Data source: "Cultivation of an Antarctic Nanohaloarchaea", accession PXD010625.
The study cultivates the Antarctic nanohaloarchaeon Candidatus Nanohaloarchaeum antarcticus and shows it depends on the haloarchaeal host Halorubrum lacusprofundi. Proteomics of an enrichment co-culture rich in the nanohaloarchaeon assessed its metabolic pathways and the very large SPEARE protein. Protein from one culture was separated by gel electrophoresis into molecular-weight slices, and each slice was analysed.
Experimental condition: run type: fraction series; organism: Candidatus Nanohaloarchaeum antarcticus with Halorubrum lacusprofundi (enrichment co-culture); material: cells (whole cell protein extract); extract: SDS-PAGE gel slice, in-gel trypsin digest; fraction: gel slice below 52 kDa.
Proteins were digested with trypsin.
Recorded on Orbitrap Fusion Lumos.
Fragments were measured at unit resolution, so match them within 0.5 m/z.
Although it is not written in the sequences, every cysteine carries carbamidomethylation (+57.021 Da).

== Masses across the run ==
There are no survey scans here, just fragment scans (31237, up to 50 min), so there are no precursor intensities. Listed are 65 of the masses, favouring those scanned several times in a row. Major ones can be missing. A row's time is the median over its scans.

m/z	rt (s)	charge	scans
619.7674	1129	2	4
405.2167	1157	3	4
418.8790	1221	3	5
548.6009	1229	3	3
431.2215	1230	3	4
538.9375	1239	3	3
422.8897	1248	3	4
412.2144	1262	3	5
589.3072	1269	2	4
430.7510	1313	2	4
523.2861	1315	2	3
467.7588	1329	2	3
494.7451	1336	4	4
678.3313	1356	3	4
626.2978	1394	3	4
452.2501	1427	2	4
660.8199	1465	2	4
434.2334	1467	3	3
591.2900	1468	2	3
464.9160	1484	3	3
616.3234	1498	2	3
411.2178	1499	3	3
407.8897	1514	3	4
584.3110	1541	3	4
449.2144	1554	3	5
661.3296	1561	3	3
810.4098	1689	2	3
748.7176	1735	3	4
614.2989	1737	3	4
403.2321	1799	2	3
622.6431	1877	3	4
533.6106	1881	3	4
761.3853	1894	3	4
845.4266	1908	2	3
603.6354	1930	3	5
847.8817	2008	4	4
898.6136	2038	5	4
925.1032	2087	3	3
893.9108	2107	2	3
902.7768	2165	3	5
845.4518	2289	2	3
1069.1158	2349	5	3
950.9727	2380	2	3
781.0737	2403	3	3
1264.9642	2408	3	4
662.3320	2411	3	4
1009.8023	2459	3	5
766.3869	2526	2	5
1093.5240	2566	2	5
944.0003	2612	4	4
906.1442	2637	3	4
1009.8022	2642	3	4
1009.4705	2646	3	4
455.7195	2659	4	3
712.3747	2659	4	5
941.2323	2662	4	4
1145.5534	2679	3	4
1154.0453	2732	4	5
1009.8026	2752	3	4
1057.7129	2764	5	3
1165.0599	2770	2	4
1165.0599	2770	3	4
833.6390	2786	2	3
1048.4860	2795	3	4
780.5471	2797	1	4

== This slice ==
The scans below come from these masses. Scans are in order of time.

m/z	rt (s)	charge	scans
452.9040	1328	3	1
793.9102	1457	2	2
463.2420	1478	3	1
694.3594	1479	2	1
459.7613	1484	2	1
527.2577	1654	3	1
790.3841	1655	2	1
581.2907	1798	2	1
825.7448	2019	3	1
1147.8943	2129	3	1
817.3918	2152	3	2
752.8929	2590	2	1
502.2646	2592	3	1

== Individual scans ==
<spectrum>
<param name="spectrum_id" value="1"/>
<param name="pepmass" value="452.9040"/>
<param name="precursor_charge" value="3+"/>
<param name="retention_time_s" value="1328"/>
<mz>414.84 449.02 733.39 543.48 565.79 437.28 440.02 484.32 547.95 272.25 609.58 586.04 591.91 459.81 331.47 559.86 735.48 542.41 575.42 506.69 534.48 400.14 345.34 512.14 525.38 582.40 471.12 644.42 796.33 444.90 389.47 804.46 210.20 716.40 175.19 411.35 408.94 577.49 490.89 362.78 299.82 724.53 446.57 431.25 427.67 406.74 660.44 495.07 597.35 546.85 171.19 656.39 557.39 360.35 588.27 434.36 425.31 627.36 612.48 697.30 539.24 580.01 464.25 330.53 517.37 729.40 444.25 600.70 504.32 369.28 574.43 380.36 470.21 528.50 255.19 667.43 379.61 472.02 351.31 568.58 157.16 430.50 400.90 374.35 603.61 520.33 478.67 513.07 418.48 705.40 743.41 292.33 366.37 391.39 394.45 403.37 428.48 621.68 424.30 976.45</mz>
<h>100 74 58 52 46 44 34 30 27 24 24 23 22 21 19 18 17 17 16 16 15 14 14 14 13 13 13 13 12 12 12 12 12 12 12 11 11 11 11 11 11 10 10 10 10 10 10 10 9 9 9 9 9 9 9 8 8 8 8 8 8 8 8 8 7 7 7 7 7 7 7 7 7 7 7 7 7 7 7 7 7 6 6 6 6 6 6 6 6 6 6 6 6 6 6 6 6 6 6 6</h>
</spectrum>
Candidates, best first:
  DRPDLSGRDAVR: fairly confident
Assignments: 414.84 is y11+++ | 449.02 is b8++ | 543.48 is y10++ | 437.28 is y8++ | 484.32 is b4 | 272.25 is b2 | 591.91 is b11++ | 542.41 is b10++ | 506.69 is b9++ | 345.34 is y3 | 175.19 is y1 | 495.07 is y9++ | 597.35 is b5 | 369.28 is b3 | 255.19 is b2-NH3 | 351.31 is b3-H2O | 157.16 is y1-H2O

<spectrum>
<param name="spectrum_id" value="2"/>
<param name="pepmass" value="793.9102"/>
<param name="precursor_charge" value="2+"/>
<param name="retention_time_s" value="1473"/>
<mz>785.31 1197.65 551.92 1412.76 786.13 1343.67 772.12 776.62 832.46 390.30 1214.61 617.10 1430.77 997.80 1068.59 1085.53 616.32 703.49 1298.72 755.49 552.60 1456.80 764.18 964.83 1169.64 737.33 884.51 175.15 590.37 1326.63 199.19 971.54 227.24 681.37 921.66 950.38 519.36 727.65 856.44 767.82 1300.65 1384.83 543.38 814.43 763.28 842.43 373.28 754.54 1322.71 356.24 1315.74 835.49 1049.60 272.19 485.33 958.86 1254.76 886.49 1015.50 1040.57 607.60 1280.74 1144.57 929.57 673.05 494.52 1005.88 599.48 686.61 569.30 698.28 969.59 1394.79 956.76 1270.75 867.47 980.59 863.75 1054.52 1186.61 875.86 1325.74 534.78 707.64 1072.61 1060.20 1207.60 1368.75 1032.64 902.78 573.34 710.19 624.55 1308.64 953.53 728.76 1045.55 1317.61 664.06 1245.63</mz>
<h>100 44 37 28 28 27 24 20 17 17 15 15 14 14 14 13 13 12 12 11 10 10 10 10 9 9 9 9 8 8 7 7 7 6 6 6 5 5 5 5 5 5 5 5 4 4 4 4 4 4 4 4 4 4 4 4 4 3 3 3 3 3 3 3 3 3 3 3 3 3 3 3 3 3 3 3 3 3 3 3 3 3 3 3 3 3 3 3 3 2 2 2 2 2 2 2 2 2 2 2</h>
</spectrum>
Candidates, best first:
  ILEENRELAETNR: confident
Assignments: 785.31 is precursor-H2O++ | 1197.65 is b10 | 551.92 is y9++ | 1412.76 is b12 | 1343.67 is y11-NH3 | 832.46 is y7 | 390.30 is y3 | 1214.61 is y10-NH3 | 1068.59 is b9 | 1085.53 is y9-NH3 | 616.32 is y10++ | 703.49 is y6 | 1298.72 is b11 | 755.49 is b6 | 1456.80 is y12-NH3 | 1169.64 is a10 | 737.33 is y12++ or b6-H2O | 884.51 is b7 | 175.15 is y1 | 590.37 is y5 | 199.19 is a2 | 971.54 is y8-NH3 | 227.24 is b2 | 519.36 is y4 | 814.43 is y7-H2O | 373.28 is y3-NH3 | 356.24 is b3 | 272.19 is y2-NH3 | 485.33 is b4 | 1280.74 is b11-H2O | 969.59 is a8 | 1394.79 is b12-H2O | 1270.75 is a11 | 867.47 is b7-NH3 | 980.59 is b8-NH3 | 573.34 is y5-NH3

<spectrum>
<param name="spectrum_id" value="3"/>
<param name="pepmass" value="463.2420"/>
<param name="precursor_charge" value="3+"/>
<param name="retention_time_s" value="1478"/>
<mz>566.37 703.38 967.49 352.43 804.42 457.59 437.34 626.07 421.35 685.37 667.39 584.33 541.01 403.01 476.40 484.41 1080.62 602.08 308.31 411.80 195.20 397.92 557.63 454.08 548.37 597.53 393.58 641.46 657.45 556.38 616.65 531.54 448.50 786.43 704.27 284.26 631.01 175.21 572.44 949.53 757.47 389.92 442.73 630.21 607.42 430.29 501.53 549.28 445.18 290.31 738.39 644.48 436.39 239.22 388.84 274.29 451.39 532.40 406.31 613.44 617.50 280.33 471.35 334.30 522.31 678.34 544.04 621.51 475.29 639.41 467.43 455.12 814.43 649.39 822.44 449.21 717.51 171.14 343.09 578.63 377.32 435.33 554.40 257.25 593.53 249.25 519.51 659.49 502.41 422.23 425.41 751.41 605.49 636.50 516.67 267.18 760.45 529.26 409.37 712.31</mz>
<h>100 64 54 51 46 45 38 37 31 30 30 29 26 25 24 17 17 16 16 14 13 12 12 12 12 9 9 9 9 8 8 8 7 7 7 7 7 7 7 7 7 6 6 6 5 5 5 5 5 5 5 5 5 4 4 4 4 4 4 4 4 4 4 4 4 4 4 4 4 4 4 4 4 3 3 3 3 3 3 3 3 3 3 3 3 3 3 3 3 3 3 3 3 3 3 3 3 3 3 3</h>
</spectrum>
Candidates, best first:
  HGIIYTHEYVR: confident
Assignments: 566.37 is y4 | 703.38 is y5 | 967.49 is y7 | 352.43 is y5++ | 804.42 is y6 | 457.59 is precursor-H2O+++ | 437.34 is y3 | 626.07 is y10++ | 421.35 is b4 | 685.37 is b6 | 667.39 is b6-H2O | 584.33 is b5 | 541.01 is y8++ | 403.01 is y6++ or b7-H2O++ | 476.40 is b8++ | 484.41 is y7++ | 1080.62 is y8 | 308.31 is b3 | 411.80 is b7++ | 195.20 is b2 | 548.37 is y4-H2O | 597.53 is y9++ | 657.45 is a6 | 704.27 is y5 isotope | 175.21 is y1 | 607.42 is b10++ | 549.28 is y4-H2O isotope | 274.29 is y2 | 822.44 is b7 | 257.25 is y2-NH3 | 422.23 is b4 isotope

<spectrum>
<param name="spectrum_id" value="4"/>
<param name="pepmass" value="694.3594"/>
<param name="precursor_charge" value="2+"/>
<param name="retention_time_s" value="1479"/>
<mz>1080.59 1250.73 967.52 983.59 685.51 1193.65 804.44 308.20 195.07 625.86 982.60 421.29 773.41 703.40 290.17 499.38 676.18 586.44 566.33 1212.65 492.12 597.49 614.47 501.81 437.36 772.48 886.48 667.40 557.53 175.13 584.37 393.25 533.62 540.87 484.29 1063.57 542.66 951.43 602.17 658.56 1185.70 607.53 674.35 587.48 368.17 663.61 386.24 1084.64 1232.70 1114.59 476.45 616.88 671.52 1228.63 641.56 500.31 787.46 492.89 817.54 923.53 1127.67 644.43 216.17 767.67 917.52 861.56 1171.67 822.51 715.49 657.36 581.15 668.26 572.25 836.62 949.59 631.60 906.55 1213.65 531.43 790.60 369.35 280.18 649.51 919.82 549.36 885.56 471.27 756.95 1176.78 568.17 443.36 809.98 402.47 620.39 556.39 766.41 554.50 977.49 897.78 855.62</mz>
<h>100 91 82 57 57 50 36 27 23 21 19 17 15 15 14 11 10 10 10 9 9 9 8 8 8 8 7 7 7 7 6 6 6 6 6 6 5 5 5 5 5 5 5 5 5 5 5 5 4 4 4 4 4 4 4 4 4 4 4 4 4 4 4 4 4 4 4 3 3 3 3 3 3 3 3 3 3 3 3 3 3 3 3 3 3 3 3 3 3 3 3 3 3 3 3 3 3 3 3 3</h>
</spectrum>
The same neutral mass as scan 3, at another charge and at about the same time. The peaks in common include scan 3's y3, y4, y5, y6, y7, y8, y9++ and y10++.
Candidates, best first:
  HGIIYTHEYVR: confident
Assignments: 1080.59 is y8 | 1250.73 is y10 | 967.52 is y7 | 685.51 is precursor-H2O++ | 1193.65 is y9 | 804.44 is y6 | 308.20 is b3 | 195.07 is b2 | 625.86 is y10++ | 421.29 is b4 | 703.40 is y5 | 290.17 is b3-H2O | 566.33 is y4 | 597.49 is y9++ | 437.36 is y3 | 667.40 is b6-H2O | 175.13 is y1 | 584.37 is b5 | 393.25 is a4 | 1063.57 is y8-NH3 | 951.43 is b8 | 1232.70 is y10-H2O | 1114.59 is b9 | 787.46 is y6-NH3 | 923.53 is a8 | 822.51 is b7 | 657.36 is a6 | 668.26 is b6-H2O isotope | 949.59 is y7-H2O | 1213.65 is b10 | 280.18 is a3 | 549.36 is y4-NH3 | 556.39 is a5

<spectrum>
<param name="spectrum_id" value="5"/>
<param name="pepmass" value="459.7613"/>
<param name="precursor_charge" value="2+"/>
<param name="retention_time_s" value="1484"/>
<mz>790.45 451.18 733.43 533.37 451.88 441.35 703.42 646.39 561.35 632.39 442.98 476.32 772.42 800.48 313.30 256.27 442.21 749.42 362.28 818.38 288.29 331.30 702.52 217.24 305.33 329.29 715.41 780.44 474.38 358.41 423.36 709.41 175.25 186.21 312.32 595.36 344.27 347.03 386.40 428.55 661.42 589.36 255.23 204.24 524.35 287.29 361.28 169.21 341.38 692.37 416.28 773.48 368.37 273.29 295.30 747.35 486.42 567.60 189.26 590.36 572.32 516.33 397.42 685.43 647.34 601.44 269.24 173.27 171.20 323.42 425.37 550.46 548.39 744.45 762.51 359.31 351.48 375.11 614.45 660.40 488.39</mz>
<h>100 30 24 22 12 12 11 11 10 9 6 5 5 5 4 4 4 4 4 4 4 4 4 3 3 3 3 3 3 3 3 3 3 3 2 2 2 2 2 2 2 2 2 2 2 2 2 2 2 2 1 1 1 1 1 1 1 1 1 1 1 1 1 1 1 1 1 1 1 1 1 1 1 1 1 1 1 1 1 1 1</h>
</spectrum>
Candidates, best first:
  KGSLGFGPR: confident
Assignments: 790.45 is y8 | 733.43 is y7 | 533.37 is y5 | 646.39 is y6 | 476.32 is y4 | 772.42 is y8-H2O | 256.27 is b3-NH3 | 329.29 is y3 | 715.41 is y7-H2O | 175.25 is y1 | 186.21 is b2 | 386.40 is b4 | 773.48 is y8-H2O isotope

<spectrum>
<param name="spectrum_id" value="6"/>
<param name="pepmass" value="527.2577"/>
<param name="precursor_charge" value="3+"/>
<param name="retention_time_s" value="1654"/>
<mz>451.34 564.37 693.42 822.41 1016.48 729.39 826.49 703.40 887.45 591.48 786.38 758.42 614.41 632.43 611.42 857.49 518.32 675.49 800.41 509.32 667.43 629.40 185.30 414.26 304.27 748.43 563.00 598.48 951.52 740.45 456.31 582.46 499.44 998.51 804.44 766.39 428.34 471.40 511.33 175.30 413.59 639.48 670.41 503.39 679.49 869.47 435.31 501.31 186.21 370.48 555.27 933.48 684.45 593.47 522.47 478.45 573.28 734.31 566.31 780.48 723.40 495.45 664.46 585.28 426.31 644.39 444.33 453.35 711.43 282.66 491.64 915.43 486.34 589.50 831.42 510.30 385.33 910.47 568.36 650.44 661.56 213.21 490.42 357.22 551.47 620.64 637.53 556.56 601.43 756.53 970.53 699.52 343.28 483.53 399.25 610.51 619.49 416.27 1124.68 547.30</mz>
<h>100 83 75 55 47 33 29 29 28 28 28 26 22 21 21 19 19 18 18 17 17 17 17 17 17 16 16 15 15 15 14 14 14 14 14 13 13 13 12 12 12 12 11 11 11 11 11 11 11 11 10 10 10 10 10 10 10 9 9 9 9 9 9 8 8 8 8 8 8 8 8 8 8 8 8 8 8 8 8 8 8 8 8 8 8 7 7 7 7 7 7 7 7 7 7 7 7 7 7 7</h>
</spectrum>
Candidates, best first:
  GKVGEGTEEEIFER: confident
Assignments: 451.34 is y3 | 564.37 is y4 | 693.42 is y5 | 822.41 is y6 | 1016.48 is b10 | 703.40 is b13++ | 887.45 is b9 | 758.42 is b8 | 629.40 is b7 | 304.27 is y2 | 951.52 is y7 | 740.45 is b8-H2O | 998.51 is b10-H2O | 804.44 is y6-H2O | 471.40 is b5 | 511.33 is b6-NH3 | 175.30 is y1 | 869.47 is b9-H2O | 555.27 is y9++ | 444.33 is b9++ | 453.35 is b5-H2O | 547.30 is y4-NH3

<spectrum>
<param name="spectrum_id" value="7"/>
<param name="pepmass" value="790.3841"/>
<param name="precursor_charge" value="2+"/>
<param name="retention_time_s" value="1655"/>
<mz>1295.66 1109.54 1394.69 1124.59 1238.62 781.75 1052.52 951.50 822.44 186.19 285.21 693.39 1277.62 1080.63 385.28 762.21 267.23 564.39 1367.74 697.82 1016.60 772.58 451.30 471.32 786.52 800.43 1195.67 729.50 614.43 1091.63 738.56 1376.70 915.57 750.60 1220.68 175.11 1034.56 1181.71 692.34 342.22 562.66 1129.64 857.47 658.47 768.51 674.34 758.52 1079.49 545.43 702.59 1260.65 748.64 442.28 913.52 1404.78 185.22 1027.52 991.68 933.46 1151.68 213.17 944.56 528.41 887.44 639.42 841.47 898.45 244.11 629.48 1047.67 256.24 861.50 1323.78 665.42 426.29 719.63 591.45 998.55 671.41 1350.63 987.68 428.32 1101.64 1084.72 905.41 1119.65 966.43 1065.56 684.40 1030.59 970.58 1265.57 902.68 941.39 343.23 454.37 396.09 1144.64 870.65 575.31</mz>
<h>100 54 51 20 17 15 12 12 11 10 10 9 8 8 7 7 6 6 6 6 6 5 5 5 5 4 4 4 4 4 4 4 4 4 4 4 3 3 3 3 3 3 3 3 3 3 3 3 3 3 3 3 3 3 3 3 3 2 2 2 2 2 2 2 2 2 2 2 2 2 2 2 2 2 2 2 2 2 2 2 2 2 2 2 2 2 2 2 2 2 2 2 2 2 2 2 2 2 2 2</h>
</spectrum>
The same neutral mass as scan 6, at another charge and at about the same time. The peaks in common include scan 6's b9, b10, y1, y3, y4, y5, y6 and y7.
Candidates, best first:
  GKVGEGTEEEIFER: confident
Assignments: 1295.66 is y11 | 1109.54 is y9 | 1394.69 is y12 | 1238.62 is y10 | 781.75 is precursor-H2O++ | 1052.52 is y8 | 951.50 is y7 | 822.44 is y6 | 186.19 is b2 | 285.21 is b3 | 693.39 is y5 | 1277.62 is y11-H2O | 267.23 is b3-H2O | 564.39 is y4 | 1016.60 is b10 | 451.30 is y3 | 471.32 is b5 | 1091.63 is y9-H2O | 1376.70 is y12-H2O | 1220.68 is y10-H2O | 175.11 is y1 | 1034.56 is y8-H2O | 342.22 is b4 | 1129.64 is b11 | 758.52 is b8 | 933.46 is y7-H2O | 528.41 is b6 | 887.44 is b9 | 629.48 is b7

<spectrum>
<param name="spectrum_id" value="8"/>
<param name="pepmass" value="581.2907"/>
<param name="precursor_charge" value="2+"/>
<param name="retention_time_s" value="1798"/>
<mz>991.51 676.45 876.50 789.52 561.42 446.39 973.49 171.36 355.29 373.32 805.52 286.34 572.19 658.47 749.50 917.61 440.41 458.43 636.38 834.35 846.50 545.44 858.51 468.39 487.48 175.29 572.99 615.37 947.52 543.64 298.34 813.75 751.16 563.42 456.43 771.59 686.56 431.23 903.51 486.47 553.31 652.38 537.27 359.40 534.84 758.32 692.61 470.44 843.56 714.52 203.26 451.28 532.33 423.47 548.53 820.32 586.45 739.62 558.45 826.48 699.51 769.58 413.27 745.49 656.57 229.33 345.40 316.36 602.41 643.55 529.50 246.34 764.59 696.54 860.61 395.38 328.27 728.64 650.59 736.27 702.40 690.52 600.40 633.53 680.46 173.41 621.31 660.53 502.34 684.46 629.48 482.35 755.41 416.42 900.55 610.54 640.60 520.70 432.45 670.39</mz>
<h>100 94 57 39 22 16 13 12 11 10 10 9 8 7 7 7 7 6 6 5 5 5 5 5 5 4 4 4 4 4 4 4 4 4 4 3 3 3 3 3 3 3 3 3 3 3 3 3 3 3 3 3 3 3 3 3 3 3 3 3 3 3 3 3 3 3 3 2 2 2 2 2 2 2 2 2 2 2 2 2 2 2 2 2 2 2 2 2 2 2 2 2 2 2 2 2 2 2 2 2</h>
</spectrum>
Candidates, best first:
  GLDSIDDSLAR: confident
Assignments: 991.51 is y9 | 676.45 is y6 | 876.50 is y8 | 789.52 is y7 | 561.42 is y5 | 446.39 is y4 | 973.49 is y9-H2O | 171.36 is b2 | 355.29 is b4-H2O | 373.32 is b4 | 286.34 is b3 | 658.47 is y6-H2O | 858.51 is y8-H2O | 468.39 is b5-H2O | 175.29 is y1 | 359.40 is y3 | 246.34 is y2

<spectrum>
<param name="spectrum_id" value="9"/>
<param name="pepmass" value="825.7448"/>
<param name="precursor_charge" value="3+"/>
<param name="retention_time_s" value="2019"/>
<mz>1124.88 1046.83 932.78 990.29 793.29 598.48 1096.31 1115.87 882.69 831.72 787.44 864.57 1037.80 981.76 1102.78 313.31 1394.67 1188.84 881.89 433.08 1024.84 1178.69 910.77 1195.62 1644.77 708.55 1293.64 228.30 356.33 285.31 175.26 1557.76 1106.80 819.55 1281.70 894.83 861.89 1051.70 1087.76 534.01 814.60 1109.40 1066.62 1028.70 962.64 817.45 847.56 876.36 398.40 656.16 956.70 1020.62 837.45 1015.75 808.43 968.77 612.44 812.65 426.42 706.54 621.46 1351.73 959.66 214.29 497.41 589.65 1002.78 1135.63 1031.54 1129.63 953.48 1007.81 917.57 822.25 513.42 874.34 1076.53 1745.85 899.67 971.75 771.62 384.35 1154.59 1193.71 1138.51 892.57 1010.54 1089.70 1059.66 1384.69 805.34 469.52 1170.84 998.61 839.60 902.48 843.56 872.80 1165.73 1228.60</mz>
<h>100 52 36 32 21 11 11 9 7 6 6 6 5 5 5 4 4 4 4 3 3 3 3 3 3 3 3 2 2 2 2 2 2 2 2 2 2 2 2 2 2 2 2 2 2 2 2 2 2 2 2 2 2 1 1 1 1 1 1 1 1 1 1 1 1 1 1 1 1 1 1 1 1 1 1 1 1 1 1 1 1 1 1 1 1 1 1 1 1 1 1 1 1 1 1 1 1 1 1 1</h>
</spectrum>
Candidates, best first:
  VKGVLDTTSYTDESDRSWLFR: confident
Assignments: 1124.88 is y19++ | 1046.83 is y17++ | 932.78 is y15++ | 990.29 is y16++ | 598.48 is y9++ | 1096.31 is y18++ | 1115.87 is y19-H2O++ or y19-NH3++ | 831.72 is y13++ | 864.57 is y6 | 1394.67 is y11-NH3 | 1188.84 is y20++ | 881.89 is y14++ | 433.08 is y6++ | 1178.69 is y9-NH3 | 1195.62 is y9 | 1644.77 is y13-NH3 | 708.55 is y5 | 1293.64 is y10-NH3 | 228.30 is b2 | 356.33 is a4 | 285.31 is b3 | 175.26 is y1 | 1557.76 is y12-NH3

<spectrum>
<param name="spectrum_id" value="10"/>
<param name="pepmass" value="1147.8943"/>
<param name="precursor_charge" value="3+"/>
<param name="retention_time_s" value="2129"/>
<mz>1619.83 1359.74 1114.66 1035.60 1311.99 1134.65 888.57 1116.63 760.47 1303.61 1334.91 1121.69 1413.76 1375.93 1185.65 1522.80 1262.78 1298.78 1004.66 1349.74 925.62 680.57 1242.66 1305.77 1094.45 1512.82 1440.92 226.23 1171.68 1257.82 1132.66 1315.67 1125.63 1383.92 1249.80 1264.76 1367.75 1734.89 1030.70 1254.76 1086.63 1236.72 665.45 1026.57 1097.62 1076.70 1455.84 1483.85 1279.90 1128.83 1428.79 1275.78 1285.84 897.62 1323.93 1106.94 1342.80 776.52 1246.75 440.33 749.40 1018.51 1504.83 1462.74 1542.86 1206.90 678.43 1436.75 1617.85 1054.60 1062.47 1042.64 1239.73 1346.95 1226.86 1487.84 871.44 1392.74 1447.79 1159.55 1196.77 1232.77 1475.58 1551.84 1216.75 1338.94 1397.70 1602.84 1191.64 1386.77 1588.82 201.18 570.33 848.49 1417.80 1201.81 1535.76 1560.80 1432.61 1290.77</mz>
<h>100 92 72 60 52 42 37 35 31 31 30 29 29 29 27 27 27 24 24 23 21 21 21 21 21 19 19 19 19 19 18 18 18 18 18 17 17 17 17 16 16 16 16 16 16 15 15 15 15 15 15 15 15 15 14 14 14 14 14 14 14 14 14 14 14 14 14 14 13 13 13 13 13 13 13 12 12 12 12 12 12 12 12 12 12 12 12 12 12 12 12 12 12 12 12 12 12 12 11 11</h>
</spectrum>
Candidates, best first:
  DIEGFEGAPLEPKPVQDPYPQVFQGGNSQAAR: confident
Assignments: 1619.83 is y15 | 1359.74 is y13 | 1035.60 is y10 | 1311.99 is y24++ | 1134.65 is y11 | 888.57 is y9 | 1116.63 is y11-H2O | 760.47 is y8 | 1522.80 is y14 | 1262.78 is y12 | 680.57 is y13++ | 1094.45 is y20++ | 1440.92 is y27++ | 1734.89 is y16 | 1455.84 is b27++ | 1018.51 is y10-NH3 | 1504.83 is y14-H2O | 1542.86 is y29++ | 871.44 is y9-NH3 | 1551.84 is a15 | 1602.84 is y15-NH3 | 201.18 is a2

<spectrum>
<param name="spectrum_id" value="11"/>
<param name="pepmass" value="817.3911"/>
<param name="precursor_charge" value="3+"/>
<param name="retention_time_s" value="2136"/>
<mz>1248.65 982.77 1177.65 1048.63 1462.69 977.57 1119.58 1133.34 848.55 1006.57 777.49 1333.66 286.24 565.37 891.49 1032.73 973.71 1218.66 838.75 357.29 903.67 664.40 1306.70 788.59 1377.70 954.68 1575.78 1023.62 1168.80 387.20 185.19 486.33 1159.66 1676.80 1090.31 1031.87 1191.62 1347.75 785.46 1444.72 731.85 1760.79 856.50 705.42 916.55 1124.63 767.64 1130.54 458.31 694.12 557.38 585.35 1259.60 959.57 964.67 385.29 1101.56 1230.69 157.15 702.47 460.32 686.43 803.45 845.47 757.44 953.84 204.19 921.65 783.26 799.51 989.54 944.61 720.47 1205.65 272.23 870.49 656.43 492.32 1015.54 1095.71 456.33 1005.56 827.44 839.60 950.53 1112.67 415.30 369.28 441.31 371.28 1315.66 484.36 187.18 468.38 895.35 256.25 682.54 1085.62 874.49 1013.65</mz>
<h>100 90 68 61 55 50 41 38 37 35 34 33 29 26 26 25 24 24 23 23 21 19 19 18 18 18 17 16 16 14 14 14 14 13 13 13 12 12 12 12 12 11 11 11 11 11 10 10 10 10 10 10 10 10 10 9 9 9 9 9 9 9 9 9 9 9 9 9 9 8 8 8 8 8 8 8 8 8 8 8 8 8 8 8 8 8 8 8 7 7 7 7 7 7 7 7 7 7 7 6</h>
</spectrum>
Candidates, best first:
  LASDVGTETLEDVIDADRETDGK selected as M+1: confident
Assignments: 982.77 is y18++ | 1462.69 is y13 | 1119.58 is y10 | 1133.34 is y21++ | 1006.57 is y9 | 1333.66 is y12 | 891.49 is y8 | 1218.66 is y11 | 903.67 is y16++ | 788.59 is y14++ | 1575.78 is y14 | 1168.80 is y22++ | 387.20 is b4 | 185.19 is b2 | 486.33 is b5 | 1159.66 is y22-H2O++ | 1676.80 is y15 | 1444.72 is y13-H2O | 731.85 is y13++ | 856.50 is b9-H2O | 705.42 is y6 | 458.31 is a5 | 959.57 is a10 | 1101.56 is y10-H2O | 157.15 is a2 | 204.19 is y2 | 272.23 is b3 | 1015.54 is b19++ | 369.28 is b4-H2O | 1315.66 is y12-H2O | 187.18 is y2-NH3 | 468.38 is b5-H2O | 874.49 is b9

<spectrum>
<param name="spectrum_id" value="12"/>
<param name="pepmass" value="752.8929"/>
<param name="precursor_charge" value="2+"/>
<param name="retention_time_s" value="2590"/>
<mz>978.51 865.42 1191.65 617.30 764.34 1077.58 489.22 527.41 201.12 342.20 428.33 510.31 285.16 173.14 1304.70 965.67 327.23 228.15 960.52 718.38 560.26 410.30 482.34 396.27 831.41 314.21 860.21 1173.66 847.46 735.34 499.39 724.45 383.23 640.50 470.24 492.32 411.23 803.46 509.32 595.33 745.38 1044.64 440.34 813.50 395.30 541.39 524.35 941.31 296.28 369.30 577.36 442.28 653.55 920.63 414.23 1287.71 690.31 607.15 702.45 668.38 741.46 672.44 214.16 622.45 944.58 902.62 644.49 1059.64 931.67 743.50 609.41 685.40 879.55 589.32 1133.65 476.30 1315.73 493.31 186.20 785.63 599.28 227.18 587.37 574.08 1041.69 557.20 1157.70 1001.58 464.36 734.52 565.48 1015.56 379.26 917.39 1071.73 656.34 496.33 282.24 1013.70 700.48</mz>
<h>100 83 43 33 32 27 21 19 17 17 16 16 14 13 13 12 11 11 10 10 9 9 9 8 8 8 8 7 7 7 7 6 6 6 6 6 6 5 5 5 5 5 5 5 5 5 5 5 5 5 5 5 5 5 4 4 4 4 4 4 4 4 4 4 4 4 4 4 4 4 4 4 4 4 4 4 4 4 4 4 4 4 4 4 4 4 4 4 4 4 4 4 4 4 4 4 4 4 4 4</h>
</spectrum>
Candidates, best first:
  SLLNVITFGAFGHE: confident
Assignments: 978.51 is y9 | 865.42 is y8 | 1191.65 is y11 | 617.30 is y6 | 764.34 is y7 | 1077.58 is y10 | 489.22 is y4 | 527.41 is b5 | 201.12 is b2 | 342.20 is y3 | 428.33 is b4 | 510.31 is b5-NH3 | 285.16 is y2 | 173.14 is a2 | 1304.70 is y12 | 960.52 is y9-H2O | 560.26 is y5 | 410.30 is b4-H2O | 314.21 is b3 | 1173.66 is y11-H2O | 847.46 is y8-H2O | 499.39 is a5 | 724.45 is b7-NH3 | 640.50 is b6 | 509.32 is b5-H2O | 296.28 is b3-H2O | 1287.71 is y12-NH3 | 741.46 is b7 | 622.45 is b6-H2O | 1059.64 is y10-H2O | 599.28 is y6-H2O

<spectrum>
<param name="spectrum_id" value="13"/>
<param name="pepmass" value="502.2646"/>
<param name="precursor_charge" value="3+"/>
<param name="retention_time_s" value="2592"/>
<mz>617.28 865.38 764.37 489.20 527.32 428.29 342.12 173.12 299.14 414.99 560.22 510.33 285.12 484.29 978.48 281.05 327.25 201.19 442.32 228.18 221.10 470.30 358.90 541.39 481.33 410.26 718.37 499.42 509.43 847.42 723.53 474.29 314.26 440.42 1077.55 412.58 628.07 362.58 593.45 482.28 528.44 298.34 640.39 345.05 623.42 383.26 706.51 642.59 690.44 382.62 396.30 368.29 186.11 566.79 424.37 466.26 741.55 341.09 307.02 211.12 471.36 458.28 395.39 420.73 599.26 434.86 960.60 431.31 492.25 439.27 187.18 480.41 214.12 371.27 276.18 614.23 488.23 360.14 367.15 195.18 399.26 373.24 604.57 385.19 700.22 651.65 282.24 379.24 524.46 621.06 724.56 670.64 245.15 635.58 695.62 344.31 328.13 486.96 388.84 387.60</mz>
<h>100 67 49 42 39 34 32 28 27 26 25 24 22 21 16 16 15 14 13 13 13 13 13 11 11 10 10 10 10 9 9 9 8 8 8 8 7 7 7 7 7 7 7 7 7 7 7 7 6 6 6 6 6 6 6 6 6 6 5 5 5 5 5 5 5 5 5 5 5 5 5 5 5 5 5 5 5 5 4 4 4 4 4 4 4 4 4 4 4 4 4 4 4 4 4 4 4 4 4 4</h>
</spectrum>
The same neutral mass as scan 12, in a different charge state and at about the same time. The peaks in common include that scan's y3, y4, y5, y6, y7, y8, y9 and y10.
Candidates, best first:
  SLLNVITFGAFGHE: confident
Assignments: 617.28 is y6 | 865.38 is y8 | 764.37 is y7 | 489.20 is y4 | 527.32 is b5 | 428.29 is b4 | 342.12 is y3 | 173.12 is a2 | 560.22 is y5 | 510.33 is b5-NH3 | 285.12 is y2 | 978.48 is y9 | 201.19 is b2 | 410.26 is b4-H2O | 847.42 is y8-H2O | 314.26 is b3 | 1077.55 is y10 | 528.44 is b5 isotope | 640.39 is b6 | 623.42 is b6-NH3 | 741.55 is b7 | 599.26 is y6-H2O

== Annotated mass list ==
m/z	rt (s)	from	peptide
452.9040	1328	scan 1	DRPDLSGRDAVR
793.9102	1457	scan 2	ILEENRELAETNR
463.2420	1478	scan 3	HGIIYTHEYVR
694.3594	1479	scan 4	HGIIYTHEYVR
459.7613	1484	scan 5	KGSLGFGPR
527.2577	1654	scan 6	GKVGEGTEEEIFER
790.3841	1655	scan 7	GKVGEGTEEEIFER
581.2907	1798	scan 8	GLDSIDDSLAR
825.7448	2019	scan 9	VKGVLDTTSYTDESDRSWLFR
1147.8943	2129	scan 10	DIEGFEGAPLEPKPVQDPYPQVFQGGNSQAAR
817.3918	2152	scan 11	LASDVGTETLEDVIDADRETDGK selected as M+1
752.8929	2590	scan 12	SLLNVITFGAFGHE
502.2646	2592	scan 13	SLLNVITFGAFGHE